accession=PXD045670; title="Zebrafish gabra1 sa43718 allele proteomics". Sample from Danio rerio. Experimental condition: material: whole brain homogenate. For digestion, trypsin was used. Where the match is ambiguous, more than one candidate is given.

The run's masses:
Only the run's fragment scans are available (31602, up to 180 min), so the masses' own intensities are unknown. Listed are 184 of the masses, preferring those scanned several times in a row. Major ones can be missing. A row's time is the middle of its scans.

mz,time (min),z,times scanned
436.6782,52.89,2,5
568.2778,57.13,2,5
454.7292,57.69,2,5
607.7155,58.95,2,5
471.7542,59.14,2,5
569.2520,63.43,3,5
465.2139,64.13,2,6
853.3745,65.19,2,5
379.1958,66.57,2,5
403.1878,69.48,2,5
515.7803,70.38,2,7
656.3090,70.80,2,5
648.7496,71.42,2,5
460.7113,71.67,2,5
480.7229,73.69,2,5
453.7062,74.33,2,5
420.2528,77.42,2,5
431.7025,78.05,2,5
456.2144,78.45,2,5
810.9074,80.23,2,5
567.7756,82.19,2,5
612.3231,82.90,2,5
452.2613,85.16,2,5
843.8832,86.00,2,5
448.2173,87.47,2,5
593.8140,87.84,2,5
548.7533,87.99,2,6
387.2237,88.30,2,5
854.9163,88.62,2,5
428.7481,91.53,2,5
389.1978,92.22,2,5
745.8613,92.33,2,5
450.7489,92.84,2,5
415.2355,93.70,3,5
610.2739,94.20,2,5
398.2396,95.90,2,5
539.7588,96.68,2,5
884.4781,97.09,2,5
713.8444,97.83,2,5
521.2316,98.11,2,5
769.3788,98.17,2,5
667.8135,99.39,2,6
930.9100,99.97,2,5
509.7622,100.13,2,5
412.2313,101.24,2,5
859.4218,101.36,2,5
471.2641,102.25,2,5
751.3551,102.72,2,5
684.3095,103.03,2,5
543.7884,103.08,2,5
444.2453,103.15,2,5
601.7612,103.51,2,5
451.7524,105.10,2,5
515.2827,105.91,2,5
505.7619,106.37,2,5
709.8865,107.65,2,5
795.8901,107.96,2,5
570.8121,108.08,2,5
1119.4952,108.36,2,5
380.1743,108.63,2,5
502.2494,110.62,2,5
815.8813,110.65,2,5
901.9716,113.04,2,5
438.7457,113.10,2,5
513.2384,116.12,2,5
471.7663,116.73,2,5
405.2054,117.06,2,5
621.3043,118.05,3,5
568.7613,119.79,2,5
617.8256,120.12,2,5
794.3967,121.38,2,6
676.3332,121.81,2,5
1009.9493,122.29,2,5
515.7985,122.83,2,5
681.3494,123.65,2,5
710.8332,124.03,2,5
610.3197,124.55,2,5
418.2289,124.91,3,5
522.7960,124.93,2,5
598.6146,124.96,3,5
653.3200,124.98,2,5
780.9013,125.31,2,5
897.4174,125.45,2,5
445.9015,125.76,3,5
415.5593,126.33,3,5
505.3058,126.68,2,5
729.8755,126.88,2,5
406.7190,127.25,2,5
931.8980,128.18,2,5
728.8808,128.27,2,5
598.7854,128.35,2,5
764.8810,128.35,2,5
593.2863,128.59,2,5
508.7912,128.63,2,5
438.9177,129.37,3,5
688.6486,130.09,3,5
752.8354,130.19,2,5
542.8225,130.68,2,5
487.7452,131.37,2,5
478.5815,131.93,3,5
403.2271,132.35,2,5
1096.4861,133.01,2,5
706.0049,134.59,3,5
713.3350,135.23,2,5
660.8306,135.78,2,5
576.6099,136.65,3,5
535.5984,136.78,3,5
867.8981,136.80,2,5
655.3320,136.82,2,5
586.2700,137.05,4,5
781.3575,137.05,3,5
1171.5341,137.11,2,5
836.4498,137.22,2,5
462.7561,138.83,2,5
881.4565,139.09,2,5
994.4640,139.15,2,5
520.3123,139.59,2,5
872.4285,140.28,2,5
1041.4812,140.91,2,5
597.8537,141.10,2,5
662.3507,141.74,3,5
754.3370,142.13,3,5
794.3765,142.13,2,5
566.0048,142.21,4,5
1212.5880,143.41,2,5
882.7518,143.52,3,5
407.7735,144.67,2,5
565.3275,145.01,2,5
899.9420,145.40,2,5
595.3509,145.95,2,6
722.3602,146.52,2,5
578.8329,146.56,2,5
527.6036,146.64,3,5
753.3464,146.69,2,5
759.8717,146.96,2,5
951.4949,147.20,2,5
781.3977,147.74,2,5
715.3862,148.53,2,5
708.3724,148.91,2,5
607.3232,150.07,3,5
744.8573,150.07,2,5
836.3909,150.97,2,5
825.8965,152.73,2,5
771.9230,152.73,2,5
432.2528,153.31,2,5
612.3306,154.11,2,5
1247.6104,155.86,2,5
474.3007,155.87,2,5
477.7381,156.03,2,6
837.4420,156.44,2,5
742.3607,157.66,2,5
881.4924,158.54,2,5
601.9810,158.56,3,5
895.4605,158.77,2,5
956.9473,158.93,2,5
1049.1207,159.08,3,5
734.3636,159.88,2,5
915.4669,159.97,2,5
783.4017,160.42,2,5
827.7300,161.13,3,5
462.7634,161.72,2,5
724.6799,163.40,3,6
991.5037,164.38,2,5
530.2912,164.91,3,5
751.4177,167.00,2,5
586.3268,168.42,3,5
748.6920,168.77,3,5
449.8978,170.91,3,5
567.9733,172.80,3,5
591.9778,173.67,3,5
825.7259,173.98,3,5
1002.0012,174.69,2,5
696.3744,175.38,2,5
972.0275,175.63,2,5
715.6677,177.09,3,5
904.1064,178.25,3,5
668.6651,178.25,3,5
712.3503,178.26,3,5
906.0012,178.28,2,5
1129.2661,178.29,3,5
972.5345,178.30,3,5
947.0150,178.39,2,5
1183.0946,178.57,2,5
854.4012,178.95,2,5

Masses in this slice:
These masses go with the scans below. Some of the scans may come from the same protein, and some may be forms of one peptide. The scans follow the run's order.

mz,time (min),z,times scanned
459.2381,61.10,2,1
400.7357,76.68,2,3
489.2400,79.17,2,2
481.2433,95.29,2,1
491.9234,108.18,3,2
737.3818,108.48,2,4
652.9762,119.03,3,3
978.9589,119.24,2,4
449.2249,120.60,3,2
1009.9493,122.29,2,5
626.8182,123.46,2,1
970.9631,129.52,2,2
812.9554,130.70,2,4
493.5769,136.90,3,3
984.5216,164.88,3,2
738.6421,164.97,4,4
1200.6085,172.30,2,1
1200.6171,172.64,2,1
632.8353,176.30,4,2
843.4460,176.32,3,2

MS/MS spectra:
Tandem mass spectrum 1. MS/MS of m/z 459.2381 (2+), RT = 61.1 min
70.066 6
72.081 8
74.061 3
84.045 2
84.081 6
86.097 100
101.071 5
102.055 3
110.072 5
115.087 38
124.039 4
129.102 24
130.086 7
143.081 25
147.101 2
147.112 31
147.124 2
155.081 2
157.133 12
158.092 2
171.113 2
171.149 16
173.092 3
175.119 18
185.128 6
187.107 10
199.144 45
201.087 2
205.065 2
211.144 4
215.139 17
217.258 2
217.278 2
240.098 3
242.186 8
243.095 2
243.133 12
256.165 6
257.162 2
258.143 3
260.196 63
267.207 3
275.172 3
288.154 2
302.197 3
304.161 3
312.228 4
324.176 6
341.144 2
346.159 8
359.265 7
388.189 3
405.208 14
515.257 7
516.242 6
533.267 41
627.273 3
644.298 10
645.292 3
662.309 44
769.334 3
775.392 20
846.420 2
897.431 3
Peak labels: 175.12: y1, 304.16: y2, 405.21: y3, 533.27: y4, 662.31: y5, 775.39: y6, 143.08: b2, 256.17: b3, 158.09: y1-NH3, 515.26: y4-H2O, 516.24: y4-NH3, 644.30: y5-H2O, 115.09: a2, 157.13: internal AL-CO, 185.13: internal AL, 215.14: internal LE-CO, 243.13: internal LE, 74.06: imm(T), 84.05: imm(E-H2O), 86.10: imm(L/I), 101.07: imm(Q), 102.06: imm(E)
Putative peptide: AALEQTER 0.99

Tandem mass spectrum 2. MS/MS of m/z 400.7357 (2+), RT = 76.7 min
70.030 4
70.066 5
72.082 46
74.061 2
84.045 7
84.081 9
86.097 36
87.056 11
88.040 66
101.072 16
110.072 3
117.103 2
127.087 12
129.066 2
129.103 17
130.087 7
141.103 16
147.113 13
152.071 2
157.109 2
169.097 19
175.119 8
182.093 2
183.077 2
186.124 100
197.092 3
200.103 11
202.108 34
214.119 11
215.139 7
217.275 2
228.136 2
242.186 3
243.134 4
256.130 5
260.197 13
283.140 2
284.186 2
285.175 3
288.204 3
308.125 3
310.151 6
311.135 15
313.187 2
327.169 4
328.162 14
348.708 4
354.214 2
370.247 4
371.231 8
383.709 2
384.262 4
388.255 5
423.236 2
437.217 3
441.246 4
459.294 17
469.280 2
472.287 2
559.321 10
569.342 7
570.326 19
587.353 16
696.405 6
Peak labels: 147.11: y1, 260.20: y2, 388.26: y3, 459.29: y4, 587.35: y5, 214.12: b2, 129.10: y1-H2O, 130.09: y1-NH3, 242.19: y2-H2O, 370.25: y3-H2O, 371.23: y3-NH3, 570.33: y5-NH3, 197.09: b2-NH3, 87.06: a1, 186.12: a2, 200.10: internal QA, 228.14: internal VQ, 313.19: internal AQL, 328.16: internal QAQ, 441.25: internal QAQL, 72.08: imm(V), 84.05: imm(Q-NH3), 84.08: imm(K-NH3), 86.10: imm(L/I), 101.07: imm(Q)
Putative peptide: NVQAQLK 0.99

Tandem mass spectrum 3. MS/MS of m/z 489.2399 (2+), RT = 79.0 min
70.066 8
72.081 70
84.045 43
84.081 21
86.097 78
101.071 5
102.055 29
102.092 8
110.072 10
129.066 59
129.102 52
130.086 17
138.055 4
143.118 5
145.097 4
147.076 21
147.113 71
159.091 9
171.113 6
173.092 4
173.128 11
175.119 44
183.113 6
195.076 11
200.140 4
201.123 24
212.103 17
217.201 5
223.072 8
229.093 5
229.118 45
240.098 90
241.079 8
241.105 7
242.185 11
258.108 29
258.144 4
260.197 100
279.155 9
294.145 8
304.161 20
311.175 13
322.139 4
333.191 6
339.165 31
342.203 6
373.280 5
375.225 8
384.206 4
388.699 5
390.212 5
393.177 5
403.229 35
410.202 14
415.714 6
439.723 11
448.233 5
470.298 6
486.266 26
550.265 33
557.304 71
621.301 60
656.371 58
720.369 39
Peak labels: 175.12: y1, 304.16: y2, 403.23: y3, 550.27: y4, 621.30: y5, 720.37: y6, 258.11: b2, 486.27: y4-CH4SO, 557.30: y5-CH4SO, 656.37: y6-CH4SO, 415.71: y7-H2O²⁺, 240.10: b2-H2O, 241.08: b2-NH3, 339.17: b3-H2O, 410.20: b4-H2O, 102.06: a1, 72.08: imm(V), 84.05: imm(E-H2O), 101.07: imm(Q)
Putative peptide: EQVAM[Oxidation]VER 0.99

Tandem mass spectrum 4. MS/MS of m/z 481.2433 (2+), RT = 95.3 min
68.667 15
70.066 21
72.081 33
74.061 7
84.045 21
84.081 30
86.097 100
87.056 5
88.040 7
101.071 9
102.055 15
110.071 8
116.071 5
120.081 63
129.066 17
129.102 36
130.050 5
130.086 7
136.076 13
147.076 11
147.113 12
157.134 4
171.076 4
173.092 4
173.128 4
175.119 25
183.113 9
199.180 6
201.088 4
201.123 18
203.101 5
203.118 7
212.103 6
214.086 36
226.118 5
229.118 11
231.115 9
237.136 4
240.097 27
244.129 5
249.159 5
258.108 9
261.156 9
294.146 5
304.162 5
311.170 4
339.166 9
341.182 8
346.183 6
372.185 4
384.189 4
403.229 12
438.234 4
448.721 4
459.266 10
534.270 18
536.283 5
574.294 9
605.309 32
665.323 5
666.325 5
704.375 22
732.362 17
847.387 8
Compared with scan 3, the neutral mass is about 15.99 Da lighter. The peaks in common include scan 3's b2, y1, y2 and y3. Moved by the same mass: that scan's y4 to 534.27, y5 to 605.31, y6 to 704.38.
Peak labels: 175.12: y1, 304.16: y2, 403.23: y3, 534.27: y4, 605.31: y5, 704.38: y6, 258.11: b2, 240.10: b2-H2O, 339.17: b3-H2O, 102.06: a1, 72.08: imm(V), 84.05: imm(E-H2O), 101.07: imm(Q)
Putative peptide: EQVAMVER 0.99
Looks chimeric with: LDGTDINGR/2 at m/z 480.74, with 229.12: b2, 346.18: y3, 459.27: y4, 574.29: y5, 732.36: y7, 847.39: y8

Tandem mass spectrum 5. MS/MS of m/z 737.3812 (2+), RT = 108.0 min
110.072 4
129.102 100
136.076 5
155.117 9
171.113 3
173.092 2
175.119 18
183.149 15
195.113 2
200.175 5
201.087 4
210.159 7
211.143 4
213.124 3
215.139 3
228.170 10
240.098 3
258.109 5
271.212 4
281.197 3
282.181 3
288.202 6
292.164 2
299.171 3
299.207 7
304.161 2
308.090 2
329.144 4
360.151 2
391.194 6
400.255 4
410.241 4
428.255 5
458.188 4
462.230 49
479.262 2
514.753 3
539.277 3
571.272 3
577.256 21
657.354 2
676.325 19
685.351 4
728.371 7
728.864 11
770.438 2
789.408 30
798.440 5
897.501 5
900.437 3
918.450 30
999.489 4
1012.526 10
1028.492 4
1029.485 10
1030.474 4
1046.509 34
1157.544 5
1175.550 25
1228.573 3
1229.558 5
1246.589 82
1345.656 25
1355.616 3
Peak labels: 175.12: y1, 304.16: y2, 391.19: y3, 462.23: y4, 577.26: y5, 676.33: y6, 789.41: y7, 918.45: y8, 1046.51: y9, 1175.55: y10, 1246.59: y11, 1345.66: y12, 228.17: b2, 299.21: b3, 685.35: b6, 798.44: b7, 897.50: b8, 1012.53: b9, 900.44: y8-H2O, 1028.49: y9-H2O, 1029.49: y9-NH3, 514.75: y9-H2O²⁺, 1157.54: y10-H2O, 1228.57: y11-H2O, 1229.56: y11-NH3, 210.16: b2-H2O, 211.14: b2-NH3, 281.20: b3-H2O, 282.18: b3-NH3, 410.24: b4-H2O, 539.28: b5-NH3, 200.18: a2, 271.21: a3, 657.35: a6, 770.44: a7, 728.37: prec-H2O²⁺, 728.86: prec-NH3²⁺, 171.11: internal VA, 173.09: internal AE-CO, 201.09: internal AE, 240.10: internal EQ-H2O, 258.11: internal EQ, 329.14: internal AEQ, 458.19: internal AEQE
Putative peptide: KVAEQELVDASER 0.99

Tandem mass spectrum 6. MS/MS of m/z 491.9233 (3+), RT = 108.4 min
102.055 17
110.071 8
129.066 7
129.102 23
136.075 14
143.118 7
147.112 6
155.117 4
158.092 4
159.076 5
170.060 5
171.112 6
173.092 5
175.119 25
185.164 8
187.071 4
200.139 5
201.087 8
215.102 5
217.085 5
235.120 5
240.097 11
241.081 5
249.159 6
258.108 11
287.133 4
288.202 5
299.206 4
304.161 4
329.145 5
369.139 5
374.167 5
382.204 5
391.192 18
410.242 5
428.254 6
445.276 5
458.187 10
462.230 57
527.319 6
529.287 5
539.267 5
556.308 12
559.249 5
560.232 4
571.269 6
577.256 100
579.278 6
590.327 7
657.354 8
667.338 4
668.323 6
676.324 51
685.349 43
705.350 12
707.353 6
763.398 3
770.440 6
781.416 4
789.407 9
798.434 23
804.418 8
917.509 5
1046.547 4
Same neutral mass as scan 5, at another charge and at about the same time. The peaks in common include that scan's b7, y1, y2, y3, y4, y5, y6 and y7.
Peak labels: 175.12: y1, 304.16: y2, 391.19: y3, 462.23: y4, 577.26: y5, 676.32: y6, 789.41: y7, 299.21: b3, 428.25: b4, 556.31: b5, 685.35: b6, 798.43: b7, 158.09: y1-NH3, 287.13: y2-NH3, 374.17: y3-NH3, 559.25: y5-H2O, 560.23: y5-NH3, 579.28: y10-H2O²⁺, 410.24: b4-H2O, 667.34: b6-H2O, 668.32: b6-NH3, 657.35: a6, 770.44: a7, 143.12: internal VA-CO, 159.08: internal AS, 171.11: internal VA, 173.09: internal AE-CO, 187.07: internal DA, 201.09: internal AE, 215.10: internal VD, 240.10: internal EQ-H2O, 258.11: internal EQ, 329.15: internal AEQ, 458.19: internal AEQE, 102.06: imm(E)
Putative peptide: KVAEQELVDASER 0.99

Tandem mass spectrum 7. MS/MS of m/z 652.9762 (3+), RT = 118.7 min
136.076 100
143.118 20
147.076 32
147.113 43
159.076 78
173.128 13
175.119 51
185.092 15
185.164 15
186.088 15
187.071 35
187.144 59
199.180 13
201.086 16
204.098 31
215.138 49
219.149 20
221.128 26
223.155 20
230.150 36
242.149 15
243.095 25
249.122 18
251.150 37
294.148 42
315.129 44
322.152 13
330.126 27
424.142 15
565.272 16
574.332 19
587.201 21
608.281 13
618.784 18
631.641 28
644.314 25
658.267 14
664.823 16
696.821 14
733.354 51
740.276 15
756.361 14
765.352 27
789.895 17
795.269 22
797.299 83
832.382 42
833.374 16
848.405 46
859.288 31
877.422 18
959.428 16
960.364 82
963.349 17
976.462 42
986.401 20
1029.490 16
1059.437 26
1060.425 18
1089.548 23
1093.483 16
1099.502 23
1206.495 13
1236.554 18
Peak labels: 147.11: y1, 294.15: y2, 696.82: y12²⁺, 765.35: y13²⁺, 187.07: b2, 315.13: b3, 565.27: b5, 832.38: b15²⁺, 230.15: y2-CH4SO, 664.82: y12-CH4SO²⁺, 733.35: y13-CH4SO²⁺, 159.08: a2, 631.64: prec-CH4SO³⁺
Putative peptide: DAQLHLDDAVRGQEDM[Oxidation]K 0.90

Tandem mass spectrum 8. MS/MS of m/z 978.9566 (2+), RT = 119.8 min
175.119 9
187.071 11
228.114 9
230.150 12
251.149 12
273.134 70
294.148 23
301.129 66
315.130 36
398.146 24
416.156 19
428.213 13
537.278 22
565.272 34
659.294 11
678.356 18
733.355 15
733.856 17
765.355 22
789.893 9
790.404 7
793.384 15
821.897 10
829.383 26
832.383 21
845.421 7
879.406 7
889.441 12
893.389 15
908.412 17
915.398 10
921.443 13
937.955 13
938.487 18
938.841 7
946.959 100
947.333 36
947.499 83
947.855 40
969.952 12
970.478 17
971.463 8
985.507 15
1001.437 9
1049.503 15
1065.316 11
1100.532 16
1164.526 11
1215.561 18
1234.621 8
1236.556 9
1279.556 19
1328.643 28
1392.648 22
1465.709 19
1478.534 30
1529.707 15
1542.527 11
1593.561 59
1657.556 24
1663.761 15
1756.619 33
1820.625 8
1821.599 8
Same neutral mass as scan 7, at another charge. Recurring here: that scan's b2, b3, b5, b15²⁺, y2 and y13²⁺.
Peak labels: 294.15: y2, 879.41: y7, 1049.50: y9, 1164.53: y10, 1279.56: y11, 1392.65: y12, 1529.71: y13, 765.36: y13²⁺, 821.90: y14²⁺, 921.44: y16²⁺, 187.07: b2, 315.13: b3, 428.21: b4, 565.27: b5, 678.36: b6, 793.38: b7, 908.41: b8, 1234.62: b11, 1663.76: b15, 832.38: b15²⁺, 230.15: y2-CH4SO, 659.29: y6-CH4SO, 985.51: y9-CH4SO, 1100.53: y10-CH4SO, 1215.56: y11-CH4SO, 1328.64: y12-CH4SO, 1465.71: y13-CH4SO, 733.36: y13-CH4SO²⁺, 789.89: y14-CH4SO²⁺, 889.44: y16-CH4SO²⁺, 537.28: a5, 946.96: prec-CH4SO²⁺, 969.95: prec-H2O²⁺, 733.86: y13-CH4SO²⁺ 13C
Putative peptide: DAQLHLDDAVRGQEDM[Oxidation]K 0.99

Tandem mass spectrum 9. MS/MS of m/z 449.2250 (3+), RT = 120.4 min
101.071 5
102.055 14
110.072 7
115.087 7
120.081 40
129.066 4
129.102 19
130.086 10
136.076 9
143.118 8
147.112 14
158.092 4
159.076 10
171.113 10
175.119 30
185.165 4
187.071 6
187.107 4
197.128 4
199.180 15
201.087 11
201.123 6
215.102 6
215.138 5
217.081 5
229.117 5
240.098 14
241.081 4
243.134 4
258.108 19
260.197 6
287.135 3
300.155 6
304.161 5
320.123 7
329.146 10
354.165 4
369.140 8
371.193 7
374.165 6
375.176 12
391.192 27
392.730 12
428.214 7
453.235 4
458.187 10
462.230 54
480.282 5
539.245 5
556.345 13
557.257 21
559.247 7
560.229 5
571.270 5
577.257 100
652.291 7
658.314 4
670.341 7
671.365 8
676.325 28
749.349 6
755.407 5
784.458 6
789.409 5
Against scan 5, the neutral mass is about 128.09 Da lighter. Recurring here: scan 5's y1, y2, y3, y4, y5, y6 and y7. Shifted by that mass: scan 5's b3 to 171.11 (b2 here), b6 to 557.26 (b5 here), b7 to 670.34 (b6 here).
Peak labels: 175.12: y1, 304.16: y2, 391.19: y3, 462.23: y4, 577.26: y5, 676.33: y6, 789.41: y7, 171.11: b2, 300.16: b3, 428.21: b4, 557.26: b5, 670.34: b6, 158.09: y1-NH3, 287.14: y2-NH3, 374.17: y3-NH3, 559.25: y5-H2O, 560.23: y5-NH3, 658.31: y6-H2O, 539.25: b5-H2O, 143.12: a2, 159.08: internal AS, 187.07: internal DA, 187.11: internal VD-CO, 201.09: internal AE, 215.10: internal VD, 215.14: internal EL-CO, 217.08: internal SE, 240.10: internal EQ-H2O, 243.13: internal EL, 258.11: internal EQ, 329.15: internal AEQ, 371.19: internal QEL, 458.19: internal AEQE, 101.07: imm(Q), 102.06: imm(E)
Putative peptide: VAEQELVDASER 0.99

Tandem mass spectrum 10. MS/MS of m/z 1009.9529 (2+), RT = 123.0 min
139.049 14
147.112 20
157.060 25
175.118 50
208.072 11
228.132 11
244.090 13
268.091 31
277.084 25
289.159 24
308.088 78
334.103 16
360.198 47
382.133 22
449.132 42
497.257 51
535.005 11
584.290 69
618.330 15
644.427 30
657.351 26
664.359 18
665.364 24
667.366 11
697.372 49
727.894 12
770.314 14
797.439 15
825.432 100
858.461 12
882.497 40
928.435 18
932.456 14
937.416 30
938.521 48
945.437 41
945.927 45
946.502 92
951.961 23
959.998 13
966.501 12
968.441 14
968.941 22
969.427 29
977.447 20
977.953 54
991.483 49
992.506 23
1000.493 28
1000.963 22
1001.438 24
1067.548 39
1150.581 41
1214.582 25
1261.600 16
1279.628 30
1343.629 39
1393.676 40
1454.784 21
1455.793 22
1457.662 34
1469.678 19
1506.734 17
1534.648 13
Peak labels: 175.12: y1, 289.16: y2, 360.20: y3, 497.26: y4, 584.29: y5, 697.37: y6, 825.43: y7, 938.52: y8, 1067.55: y9, 1214.58: y10, 1343.63: y11, 1457.66: y12, 277.08: b2, 334.10: b3, 449.13: b4, 1279.63: y11-CH4SO, 1393.68: y12-CH4SO, 1001.44: prec-NH3²⁺
Putative peptide: M[Oxidation]EGDLNEM[Oxidation]EIQLSHANR 0.99

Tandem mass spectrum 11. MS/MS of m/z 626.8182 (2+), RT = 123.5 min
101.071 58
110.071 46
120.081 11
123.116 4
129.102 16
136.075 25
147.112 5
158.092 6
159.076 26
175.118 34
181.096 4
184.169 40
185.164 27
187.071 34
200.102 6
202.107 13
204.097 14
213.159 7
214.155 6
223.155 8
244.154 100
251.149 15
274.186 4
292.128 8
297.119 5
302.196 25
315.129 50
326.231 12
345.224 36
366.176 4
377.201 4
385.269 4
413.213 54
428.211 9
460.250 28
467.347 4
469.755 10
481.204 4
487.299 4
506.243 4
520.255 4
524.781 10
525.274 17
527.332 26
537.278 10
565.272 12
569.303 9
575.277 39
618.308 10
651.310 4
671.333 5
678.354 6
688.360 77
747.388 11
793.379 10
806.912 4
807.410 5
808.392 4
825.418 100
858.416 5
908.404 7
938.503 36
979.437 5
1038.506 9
Relative to scan 8, the neutral mass is about 704.28 Da lighter. Shared peaks include that scan's b2, b3, b4, b5, b6, b7 and b8. Shifted by that mass: scan 8's y9 to 345.22 (y3 here), y10 to 460.25 (y4 here), y11 to 575.28 (y5 here), y12 to 688.36 (y6 here), y13 to 825.42 (y7 here).
Peak labels: 175.12: y1, 274.19: y2, 345.22: y3, 460.25: y4, 575.28: y5, 688.36: y6, 825.42: y7, 413.21: y7²⁺, 938.50: y8, 469.76: y8²⁺, 569.30: y10²⁺, 187.07: b2, 315.13: b3, 428.21: b4, 565.27: b5, 678.35: b6, 793.38: b7, 908.40: b8, 979.44: b9, 158.09: y1-NH3, 671.33: y6-NH3, 807.41: y7-H2O, 808.39: y7-NH3, 524.78: y9-H2O²⁺, 525.27: y9-NH3²⁺, 297.12: b3-H2O, 159.08: a2, 537.28: a5, 618.31: prec-NH3²⁺, 200.10: internal AQ, 223.16: internal LH-CO, 251.15: internal LH, 366.18: internal HLD, 481.20: internal HLDD, 101.07: imm(Q), 110.07: imm(H)
Putative peptide: DAQLHLDDAVR 0.99

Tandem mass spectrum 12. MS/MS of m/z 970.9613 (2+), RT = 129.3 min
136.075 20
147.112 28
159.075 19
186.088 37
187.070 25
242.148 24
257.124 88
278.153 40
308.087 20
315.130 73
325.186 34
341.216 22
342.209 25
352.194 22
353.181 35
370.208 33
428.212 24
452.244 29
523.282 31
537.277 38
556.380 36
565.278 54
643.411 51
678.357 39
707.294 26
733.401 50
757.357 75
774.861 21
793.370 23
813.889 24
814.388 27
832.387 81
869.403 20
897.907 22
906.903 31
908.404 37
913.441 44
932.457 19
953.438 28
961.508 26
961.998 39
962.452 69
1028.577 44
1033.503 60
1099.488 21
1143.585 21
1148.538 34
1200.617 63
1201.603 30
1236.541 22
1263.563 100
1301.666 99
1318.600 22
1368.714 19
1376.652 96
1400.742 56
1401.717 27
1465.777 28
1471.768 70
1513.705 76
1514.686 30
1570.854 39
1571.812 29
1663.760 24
Relative to scan 8, this peptide measures about 15.99 Da lighter. Recurring here: that scan's b3, b4, b5, b6, b7, b8, b15 and b15²⁺. Shifted by that mass: scan 8's y2 to 278.15, y9 to 1033.50, y10 to 1148.54, y11 to 1263.56, y12 to 1376.65.
Peak labels: 147.11: y1, 278.15: y2, 707.29: y6, 1033.50: y9, 1148.54: y10, 1263.56: y11, 1376.65: y12, 1513.71: y13, 757.36: y13²⁺, 813.89: y14²⁺, 913.44: y16²⁺, 187.07: b2, 315.13: b3, 428.21: b4, 565.28: b5, 678.36: b6, 793.37: b7, 908.40: b8, 774.86: b14²⁺, 1663.76: b15, 832.39: b15²⁺, 897.91: b16²⁺, 869.40: y15-NH3²⁺, 159.08: a2, 537.28: a5, 962.45: prec-NH3²⁺, 186.09: internal GQ, 242.15: internal QL, 814.39: y14²⁺ 13C
Putative peptide: DAQLHLDDAVRGQEDMK 0.99

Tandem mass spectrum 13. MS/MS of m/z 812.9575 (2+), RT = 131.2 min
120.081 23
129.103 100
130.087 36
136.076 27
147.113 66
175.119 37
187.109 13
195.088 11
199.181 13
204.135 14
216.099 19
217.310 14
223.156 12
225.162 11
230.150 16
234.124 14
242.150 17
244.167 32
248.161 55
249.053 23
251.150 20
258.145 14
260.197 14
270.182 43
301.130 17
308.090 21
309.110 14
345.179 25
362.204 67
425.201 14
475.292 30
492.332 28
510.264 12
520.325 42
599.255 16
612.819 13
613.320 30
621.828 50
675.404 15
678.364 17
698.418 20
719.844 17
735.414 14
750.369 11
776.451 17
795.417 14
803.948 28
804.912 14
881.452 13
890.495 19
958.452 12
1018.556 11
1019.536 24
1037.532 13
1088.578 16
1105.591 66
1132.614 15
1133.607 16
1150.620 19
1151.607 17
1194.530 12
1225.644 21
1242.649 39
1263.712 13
Peak labels: 147.11: y1, 248.16: y2, 362.20: y3, 475.29: y4, 675.40: y6, 776.45: y7, 890.50: y8, 1018.56: y9, 1105.59: y10, 1242.65: y11, 621.83: y11²⁺, 678.36: y12²⁺, 270.18: b3, 520.33: b5, 735.41: b7, 1037.53: b10, 1150.62: b11, 1263.71: b12, 130.09: y1-NH3, 230.15: y2-H2O, 345.18: y3-NH3, 612.82: y11-H2O²⁺, 613.32: y11-NH3²⁺, 1019.54: b10-H2O, 510.26: b10-H2O²⁺, 1132.61: b11-H2O, 1133.61: b11-NH3, 129.10: a2, 492.33: a5, 803.95: prec-H2O²⁺, 216.10: internal SQ, 223.16: internal LH-CO, 251.15: internal LH
Putative peptide: VGLLHSQNTSLINTK 0.50 or VGLLHSQNTSLLNTK 0.50

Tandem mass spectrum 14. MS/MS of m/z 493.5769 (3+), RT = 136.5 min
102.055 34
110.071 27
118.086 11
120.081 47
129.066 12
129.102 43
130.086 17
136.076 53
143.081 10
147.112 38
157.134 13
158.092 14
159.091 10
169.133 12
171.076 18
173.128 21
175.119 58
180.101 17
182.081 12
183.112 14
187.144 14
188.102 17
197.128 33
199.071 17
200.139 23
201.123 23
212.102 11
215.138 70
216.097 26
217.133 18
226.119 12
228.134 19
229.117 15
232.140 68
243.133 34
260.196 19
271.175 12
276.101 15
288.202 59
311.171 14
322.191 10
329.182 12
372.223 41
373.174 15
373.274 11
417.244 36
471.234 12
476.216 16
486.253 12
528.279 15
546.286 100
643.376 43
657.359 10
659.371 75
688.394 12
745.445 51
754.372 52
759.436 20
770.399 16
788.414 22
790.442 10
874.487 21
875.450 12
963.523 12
Peak labels: 175.12: y1, 288.20: y2, 417.24: y3, 546.29: y4, 659.37: y5, 788.41: y6, 875.45: y7, 216.10: b2, 329.18: b3, 476.22: b4, 158.09: y1-NH3, 271.18: y2-NH3, 528.28: y4-H2O, 770.40: y6-H2O, 199.07: b2-NH3, 311.17: b3-H2O, 188.10: a2, 102.06: imm(E)
Putative peptide: NTLM[Oxidation]QSEIEELR 0.99

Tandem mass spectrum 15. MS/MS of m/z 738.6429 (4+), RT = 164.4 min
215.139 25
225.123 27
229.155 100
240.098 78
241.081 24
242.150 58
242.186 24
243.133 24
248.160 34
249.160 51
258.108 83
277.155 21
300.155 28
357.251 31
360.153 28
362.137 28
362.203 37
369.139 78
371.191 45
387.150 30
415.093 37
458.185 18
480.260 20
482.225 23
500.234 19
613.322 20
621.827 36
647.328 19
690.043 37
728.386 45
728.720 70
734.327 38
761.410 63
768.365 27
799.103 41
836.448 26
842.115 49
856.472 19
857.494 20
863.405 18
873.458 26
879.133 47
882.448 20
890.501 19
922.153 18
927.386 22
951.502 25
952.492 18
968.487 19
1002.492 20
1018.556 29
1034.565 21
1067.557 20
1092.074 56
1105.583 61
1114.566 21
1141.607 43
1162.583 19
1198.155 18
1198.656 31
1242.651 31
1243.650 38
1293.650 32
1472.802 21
Peak labels: 248.16: y2, 362.20: y3, 890.50: y8, 1018.56: y9, 1105.58: y10, 1242.65: y11, 621.83: y11²⁺, 1034.57: y19²⁺, 690.04: y19³⁺, 1092.07: y20²⁺, 728.39: y20³⁺, 1141.61: y21²⁺, 761.41: y21³⁺, 1198.16: y22²⁺, 799.10: y22³⁺, 842.12: y23³⁺, 951.50: y26³⁺, 300.16: b3, 873.46: y8-NH3, 613.32: y11-NH3²⁺, 369.14: internal EQE-H2O, 371.19: internal QEL, 387.15: internal EQE, 458.19: internal AEQE, 500.23: internal EQEL, 728.72: y20³⁺ 13C, 1198.66: y22²⁺ 13C, 1243.65: y11 13C
Putative peptide: VAEQELVDASERVGLLHSQNTSLINTK 0.50 or VAEQELVDASERVGLLHSQNTSLLNTK 0.50

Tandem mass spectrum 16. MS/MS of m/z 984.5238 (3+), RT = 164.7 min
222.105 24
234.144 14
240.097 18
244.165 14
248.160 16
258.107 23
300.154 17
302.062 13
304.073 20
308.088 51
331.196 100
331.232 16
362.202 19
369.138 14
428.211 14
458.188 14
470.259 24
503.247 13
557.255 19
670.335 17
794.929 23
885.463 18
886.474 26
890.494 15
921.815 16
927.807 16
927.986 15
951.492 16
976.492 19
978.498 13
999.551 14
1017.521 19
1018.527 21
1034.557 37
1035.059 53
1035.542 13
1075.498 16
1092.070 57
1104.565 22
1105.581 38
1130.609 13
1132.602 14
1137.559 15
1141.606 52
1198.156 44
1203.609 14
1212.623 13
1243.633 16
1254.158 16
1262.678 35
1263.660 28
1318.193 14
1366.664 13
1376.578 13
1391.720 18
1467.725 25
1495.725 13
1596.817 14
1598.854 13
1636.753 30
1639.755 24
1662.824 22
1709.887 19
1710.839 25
Peak labels: 248.16: y2, 362.20: y3, 890.49: y8, 1105.58: y10, 1034.56: y19²⁺, 1092.07: y20²⁺, 1141.61: y21²⁺, 1198.16: y22²⁺, 1262.68: y23²⁺, 951.49: y26³⁺, 300.15: b3, 428.21: b4, 557.26: b5, 670.34: b6, 1596.82: b15, 1709.89: b16, 1132.60: y21-H2O²⁺, 1254.16: y23-NH3²⁺, 1318.19: y24-NH3²⁺, 458.19: internal AEQE, 470.26: internal QELV, 1035.06: y19²⁺ 13C
Putative peptide: VAEQELVDASERVGLLHSQNTSLINTK 0.45 or VAEQELVDASERVGLLHSQNTSLLNTK 0.45

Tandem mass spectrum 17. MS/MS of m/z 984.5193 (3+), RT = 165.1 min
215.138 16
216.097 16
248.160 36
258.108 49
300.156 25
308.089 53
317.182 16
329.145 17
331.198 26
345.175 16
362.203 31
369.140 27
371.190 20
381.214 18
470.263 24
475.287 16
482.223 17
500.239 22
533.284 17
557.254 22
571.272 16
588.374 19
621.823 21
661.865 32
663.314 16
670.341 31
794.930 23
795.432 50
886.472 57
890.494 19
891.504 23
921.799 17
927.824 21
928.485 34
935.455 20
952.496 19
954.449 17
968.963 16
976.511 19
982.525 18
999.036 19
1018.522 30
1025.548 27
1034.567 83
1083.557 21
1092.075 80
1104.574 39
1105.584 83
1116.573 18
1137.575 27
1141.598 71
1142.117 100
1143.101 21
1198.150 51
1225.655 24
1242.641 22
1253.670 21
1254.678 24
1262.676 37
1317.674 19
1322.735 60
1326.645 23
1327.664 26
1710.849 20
Peak labels: 248.16: y2, 362.20: y3, 475.29: y4, 588.37: y5, 890.49: y8, 1105.58: y10, 1242.64: y11, 621.82: y11²⁺, 999.04: y18²⁺, 1034.57: y19²⁺, 1092.08: y20²⁺, 1141.60: y21²⁺, 1198.15: y22²⁺, 1262.68: y23²⁺, 300.16: b3, 557.25: b5, 670.34: b6, 345.18: y3-NH3, 1025.55: y19-H2O²⁺, 1083.56: y20-NH3²⁺, 1253.67: y23-H2O²⁺, 216.10: internal SQ, 258.11: internal EQ, 329.15: internal AEQ, 371.19: internal QEL, 470.26: internal QELV, 500.24: internal EQEL
Putative peptide: VAEQELVDASERVGLLHSQNTSLINTK 0.50 or VAEQELVDASERVGLLHSQNTSLLNTK 0.50

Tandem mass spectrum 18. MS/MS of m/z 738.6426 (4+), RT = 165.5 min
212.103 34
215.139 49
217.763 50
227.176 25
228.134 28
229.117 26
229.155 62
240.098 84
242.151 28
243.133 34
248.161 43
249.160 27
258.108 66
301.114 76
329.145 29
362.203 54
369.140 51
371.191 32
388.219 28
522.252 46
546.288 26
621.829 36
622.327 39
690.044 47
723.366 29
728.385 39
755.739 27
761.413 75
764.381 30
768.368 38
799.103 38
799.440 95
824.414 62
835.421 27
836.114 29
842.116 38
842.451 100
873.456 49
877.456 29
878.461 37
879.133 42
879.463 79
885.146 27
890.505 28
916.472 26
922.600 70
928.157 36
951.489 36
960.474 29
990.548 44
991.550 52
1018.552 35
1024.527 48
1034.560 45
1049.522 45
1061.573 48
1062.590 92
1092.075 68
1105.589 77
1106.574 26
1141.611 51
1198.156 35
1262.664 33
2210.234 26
Peak labels: 248.16: y2, 362.20: y3, 890.51: y8, 1018.55: y9, 1105.59: y10, 621.83: y11²⁺, 1034.56: y19²⁺, 690.04: y19³⁺, 1092.08: y20²⁺, 728.39: y20³⁺, 1141.61: y21²⁺, 761.41: y21³⁺, 1198.16: y22²⁺, 799.10: y22³⁺, 1262.66: y23²⁺, 842.12: y23³⁺, 951.49: y26³⁺, 329.15: internal AEQ, 371.19: internal QEL, 622.33: y11²⁺ 13C, 799.44: y22³⁺ 13C, 842.45: y23³⁺ 13C
Putative peptide: VAEQELVDASERVGLLHSQNTSLINTK 0.45 or VAEQELVDASERVGLLHSQNTSLLNTK 0.45

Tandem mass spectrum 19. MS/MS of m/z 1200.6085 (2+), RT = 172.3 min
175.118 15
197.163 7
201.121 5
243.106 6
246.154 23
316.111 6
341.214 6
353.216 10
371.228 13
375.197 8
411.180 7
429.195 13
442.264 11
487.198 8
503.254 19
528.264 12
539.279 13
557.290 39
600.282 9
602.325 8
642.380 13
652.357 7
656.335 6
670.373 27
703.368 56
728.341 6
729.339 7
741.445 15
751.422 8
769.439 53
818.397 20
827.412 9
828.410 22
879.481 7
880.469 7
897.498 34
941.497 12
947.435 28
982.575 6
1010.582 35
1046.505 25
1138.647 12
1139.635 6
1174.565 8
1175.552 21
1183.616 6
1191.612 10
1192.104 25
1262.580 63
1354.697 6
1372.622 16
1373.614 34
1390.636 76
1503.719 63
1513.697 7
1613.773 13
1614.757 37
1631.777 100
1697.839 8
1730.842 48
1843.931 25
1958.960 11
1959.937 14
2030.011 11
Peak labels: 175.12: y1, 246.15: y2, 375.20: y3, 503.25: y4, 602.33: y5, 703.37: y6, 818.40: y7, 947.44: y8, 1046.51: y9, 1175.55: y10, 1262.58: y11, 1390.64: y12, 1503.72: y13, 1631.78: y14, 1730.84: y15, 1843.93: y16, 1958.96: y17, 371.23: b3, 442.26: b4, 557.29: b5, 670.37: b6, 769.44: b7, 897.50: b8, 1010.58: b9, 1138.65: b10, 1697.84: b15, 1372.62: y12-H2O, 1373.61: y12-NH3, 1613.77: y14-H2O, 1614.76: y14-NH3, 353.22: b3-H2O, 539.28: b5-H2O, 652.36: b6-H2O, 879.48: b8-H2O, 880.47: b8-NH3, 642.38: a6, 741.45: a7, 1191.61: prec-H2O²⁺, 1192.10: prec-NH3²⁺, 201.12: internal TV, 316.11: internal EAD, 341.21: internal LVQ, 429.20: internal LEAD
Putative peptide: KLEADLVQIQSEVEDTVQEAR 0.90

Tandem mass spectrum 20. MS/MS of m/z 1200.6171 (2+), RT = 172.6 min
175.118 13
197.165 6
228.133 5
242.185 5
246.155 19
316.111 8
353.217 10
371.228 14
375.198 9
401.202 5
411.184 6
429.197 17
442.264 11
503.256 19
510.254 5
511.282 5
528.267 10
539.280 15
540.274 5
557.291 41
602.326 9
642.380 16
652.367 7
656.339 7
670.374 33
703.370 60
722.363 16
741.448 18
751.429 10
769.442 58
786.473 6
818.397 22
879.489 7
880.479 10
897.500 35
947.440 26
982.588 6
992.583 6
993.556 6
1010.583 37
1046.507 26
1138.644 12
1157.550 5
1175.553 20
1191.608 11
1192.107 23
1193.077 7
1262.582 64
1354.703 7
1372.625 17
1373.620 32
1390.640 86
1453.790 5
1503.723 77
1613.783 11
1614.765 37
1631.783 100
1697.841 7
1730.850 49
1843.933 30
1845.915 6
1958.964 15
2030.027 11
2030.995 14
Same precursor as scan 19 and at about the same time. The peaks in common include scan 19's y10, y11, y12, y13, y14, y15, y16 and y17.
Peak labels: 175.12: y1, 246.16: y2, 375.20: y3, 503.26: y4, 602.33: y5, 703.37: y6, 818.40: y7, 947.44: y8, 1046.51: y9, 1175.55: y10, 1262.58: y11, 1390.64: y12, 1503.72: y13, 1631.78: y14, 1730.85: y15, 1843.93: y16, 1958.96: y17, 242.19: b2, 371.23: b3, 442.26: b4, 557.29: b5, 670.37: b6, 769.44: b7, 897.50: b8, 1010.58: b9, 1138.64: b10, 1453.79: b13, 1697.84: b15, 1157.55: y10-H2O, 1372.63: y12-H2O, 1373.62: y12-NH3, 1613.78: y14-H2O, 1614.77: y14-NH3, 353.22: b3-H2O, 539.28: b5-H2O, 652.37: b6-H2O, 751.43: b7-H2O, 879.49: b8-H2O, 880.48: b8-NH3, 992.58: b9-H2O, 993.56: b9-NH3, 642.38: a6, 741.45: a7, 982.59: a9, 1191.61: prec-H2O²⁺, 1192.11: prec-NH3²⁺, 228.13: internal VQ, 316.11: internal EAD, 429.20: internal LEAD
Putative peptide: KLEADLVQIQSEVEDTVQEAR 0.99

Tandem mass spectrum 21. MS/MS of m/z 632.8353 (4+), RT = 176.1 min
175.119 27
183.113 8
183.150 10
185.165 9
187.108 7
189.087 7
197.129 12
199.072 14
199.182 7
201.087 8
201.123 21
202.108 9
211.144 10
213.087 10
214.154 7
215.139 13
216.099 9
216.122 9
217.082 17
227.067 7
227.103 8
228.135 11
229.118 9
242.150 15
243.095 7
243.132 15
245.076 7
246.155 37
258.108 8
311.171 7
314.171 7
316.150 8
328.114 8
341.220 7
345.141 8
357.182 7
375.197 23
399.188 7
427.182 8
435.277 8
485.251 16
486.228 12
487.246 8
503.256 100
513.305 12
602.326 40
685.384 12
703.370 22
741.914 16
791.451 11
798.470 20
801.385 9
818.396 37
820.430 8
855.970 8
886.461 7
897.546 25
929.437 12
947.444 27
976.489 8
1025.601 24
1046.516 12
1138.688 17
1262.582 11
Compared with scan 20, this peptide measures about 128.09 Da heavier. Recurring here: that scan's y3, y4, y5, y6, y7, y8, y9 and y11. Shifted by that mass: scan 20's b5 to 685.38 (b6 here), b6 to 798.47 (b7 here), b7 to 897.55 (b8 here), b8 to 1025.60 (b9 here), b9 to 1138.69 (b10 here).
Peak labels: 175.12: y1, 246.16: y2, 375.20: y3, 503.26: y4, 602.33: y5, 703.37: y6, 818.40: y7, 947.44: y8, 1046.52: y9, 1262.58: y11, 685.38: b6, 798.47: b7, 897.55: b8, 1025.60: b9, 513.31: b9²⁺, 1138.69: b10, 741.91: b13²⁺, 791.45: b14²⁺, 855.97: b15²⁺, 357.18: y3-H2O, 485.25: y4-H2O, 486.23: y4-NH3, 801.39: y7-NH3, 929.44: y8-H2O, 183.11: internal TV-H2O, 189.09: internal SE-CO, 199.07: internal SE-H2O, 201.09: internal EA, 201.12: internal TV, 214.15: internal QI-CO, 215.14: internal LE-CO, 216.10: internal QS, 217.08: internal SE, 227.07: internal ED-H2O, 228.14: internal VQ, 229.12: internal DL, 242.15: internal QI, 243.13: internal LE, 245.08: internal ED, 258.11: internal QE, 314.17: internal LEA, 316.15: internal SEV, 341.22: internal LVQ, 345.14: internal QSE
Putative peptide: KKLEADLVQIQSEVEDTVQEAR 0.99

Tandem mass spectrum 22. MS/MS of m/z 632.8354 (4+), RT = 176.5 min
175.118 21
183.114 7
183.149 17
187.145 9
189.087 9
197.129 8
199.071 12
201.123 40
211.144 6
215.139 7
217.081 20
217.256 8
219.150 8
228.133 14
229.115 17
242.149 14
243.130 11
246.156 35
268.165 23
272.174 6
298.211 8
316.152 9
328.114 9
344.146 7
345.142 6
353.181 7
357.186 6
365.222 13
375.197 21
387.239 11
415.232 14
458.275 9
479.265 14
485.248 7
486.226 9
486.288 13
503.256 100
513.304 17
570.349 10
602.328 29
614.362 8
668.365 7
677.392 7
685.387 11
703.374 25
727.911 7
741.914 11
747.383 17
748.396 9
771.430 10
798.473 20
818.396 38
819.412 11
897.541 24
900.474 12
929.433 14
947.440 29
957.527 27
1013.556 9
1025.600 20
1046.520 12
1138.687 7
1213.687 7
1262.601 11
Same precursor as scan 21 and at about the same time. The peaks in common include scan 21's y3, y4, y5, y6, y7, y8, y9 and y11.
Peak labels: 175.12: y1, 246.16: y2, 375.20: y3, 503.26: y4, 602.33: y5, 703.37: y6, 818.40: y7, 947.44: y8, 1046.52: y9, 1262.60: y11, 685.39: b6, 798.47: b7, 897.54: b8, 1025.60: b9, 513.30: b9²⁺, 1138.69: b10, 677.39: b12²⁺, 741.91: b13²⁺, 1013.56: b18²⁺, 357.19: y3-H2O, 485.25: y4-H2O, 486.23: y4-NH3, 243.13: y4-H2O²⁺, 929.43: y8-H2O, 668.37: b6-NH3, 183.11: internal TV-H2O, 189.09: internal SE-CO, 199.07: internal SE-H2O, 201.12: internal TV, 217.08: internal SE, 228.13: internal VQ, 242.15: internal QI, 316.15: internal SEV, 344.15: internal VED, 345.14: internal QSE
Putative peptide: KKLEADLVQIQSEVEDTVQEAR 0.99

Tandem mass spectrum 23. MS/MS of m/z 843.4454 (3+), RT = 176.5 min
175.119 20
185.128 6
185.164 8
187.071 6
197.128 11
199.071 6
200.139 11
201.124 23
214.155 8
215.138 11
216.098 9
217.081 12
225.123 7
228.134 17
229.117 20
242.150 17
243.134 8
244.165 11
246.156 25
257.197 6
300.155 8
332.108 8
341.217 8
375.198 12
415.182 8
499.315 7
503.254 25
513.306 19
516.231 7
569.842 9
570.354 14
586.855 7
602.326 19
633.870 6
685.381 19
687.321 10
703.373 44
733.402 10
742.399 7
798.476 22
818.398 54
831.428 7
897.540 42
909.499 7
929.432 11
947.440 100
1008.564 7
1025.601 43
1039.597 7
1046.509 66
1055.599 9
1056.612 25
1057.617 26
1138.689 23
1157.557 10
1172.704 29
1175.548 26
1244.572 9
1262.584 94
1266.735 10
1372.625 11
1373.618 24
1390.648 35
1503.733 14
The same neutral mass as scan 22, at another charge and at about the same time. The peaks in common include scan 22's y3, y4, y5, y6, y7, y8, y9 and y11.
Peak labels: 175.12: y1, 246.16: y2, 375.20: y3, 503.25: y4, 602.33: y5, 703.37: y6, 818.40: y7, 947.44: y8, 1046.51: y9, 1175.55: y10, 1262.58: y11, 1390.65: y12, 1503.73: y13, 257.20: b2, 499.32: b4, 570.35: b5, 685.38: b6, 798.48: b7, 897.54: b8, 1025.60: b9, 513.31: b9²⁺, 1138.69: b10, 569.84: b10²⁺, 1266.74: b11, 633.87: b11²⁺, 929.43: y8-H2O, 1157.56: y10-H2O, 1244.57: y11-H2O, 1372.63: y12-H2O, 1373.62: y12-NH3, 687.32: y12-NH3²⁺, 1008.56: b9-NH3, 733.40: b13-NH3²⁺, 187.07: internal AD, 199.07: internal SE-H2O, 200.14: internal VQ-CO, 201.12: internal TV, 214.16: internal QI-CO, 215.14: internal LE-CO, 216.10: internal QS, 217.08: internal SE, 225.12: internal LE-H2O, 228.13: internal VQ, 229.12: internal DL, 242.15: internal QI, 243.13: internal LE, 300.16: internal ADL, 341.22: internal LVQ
Putative peptide: KKLEADLVQIQSEVEDTVQEAR 0.99

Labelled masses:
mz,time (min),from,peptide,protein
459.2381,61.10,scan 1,AALEQTER,myhz1.1
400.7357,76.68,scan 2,NVQAQLK,myhz1.1
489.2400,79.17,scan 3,EQVAM[Oxidation]VER,myhz1.1
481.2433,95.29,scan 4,EQVAMVER,myhz1.1
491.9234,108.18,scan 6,KVAEQELVDASER,myhz1.1
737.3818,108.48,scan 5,KVAEQELVDASER,myhz1.1
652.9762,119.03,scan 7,DAQLHLDDAVRGQEDM[Oxidation]K,myhz1.1
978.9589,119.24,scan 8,DAQLHLDDAVRGQEDM[Oxidation]K,myhz1.1
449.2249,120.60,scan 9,VAEQELVDASER,myhz1.1
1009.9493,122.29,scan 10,M[Oxidation]EGDLNEM[Oxidation]EIQLSHANR,myhz1.1
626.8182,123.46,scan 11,DAQLHLDDAVR,myhz1.1
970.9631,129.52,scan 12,DAQLHLDDAVRGQEDMK,myhz1.1
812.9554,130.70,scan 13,VGLLHSQNTSLINTK (I or L uncertain),myhz1.1
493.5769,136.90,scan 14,NTLM[Oxidation]QSEIEELR,myhz1.1
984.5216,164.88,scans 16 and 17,VAEQELVDASERVGLLHSQNTSLINTK (I or L uncertain),myhz1.1
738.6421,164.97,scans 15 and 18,VAEQELVDASERVGLLHSQNTSLINTK (I or L uncertain),myhz1.1
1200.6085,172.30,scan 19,KLEADLVQIQSEVEDTVQEAR,myhz1.1
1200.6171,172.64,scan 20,KLEADLVQIQSEVEDTVQEAR,myhz1.1
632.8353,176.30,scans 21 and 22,KKLEADLVQIQSEVEDTVQEAR,myhz1.1
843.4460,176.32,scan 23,KKLEADLVQIQSEVEDTVQEAR,myhz1.1

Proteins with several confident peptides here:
- Scans 1, 2, 3, 4, 5, 6, 7, 8, 9, 10, 11, 12, 13, 14, 15, 16, 17, 18, 19, 20, 21, 22 and 23: 13 peptides of Myosin, heavy polypeptide 1.1, skeletal muscle (myhz1.1, B8A568). These scans cover residues 1620-1636, 1647-1678, 1680-1699 and 1702-1751 of its 1937 residues.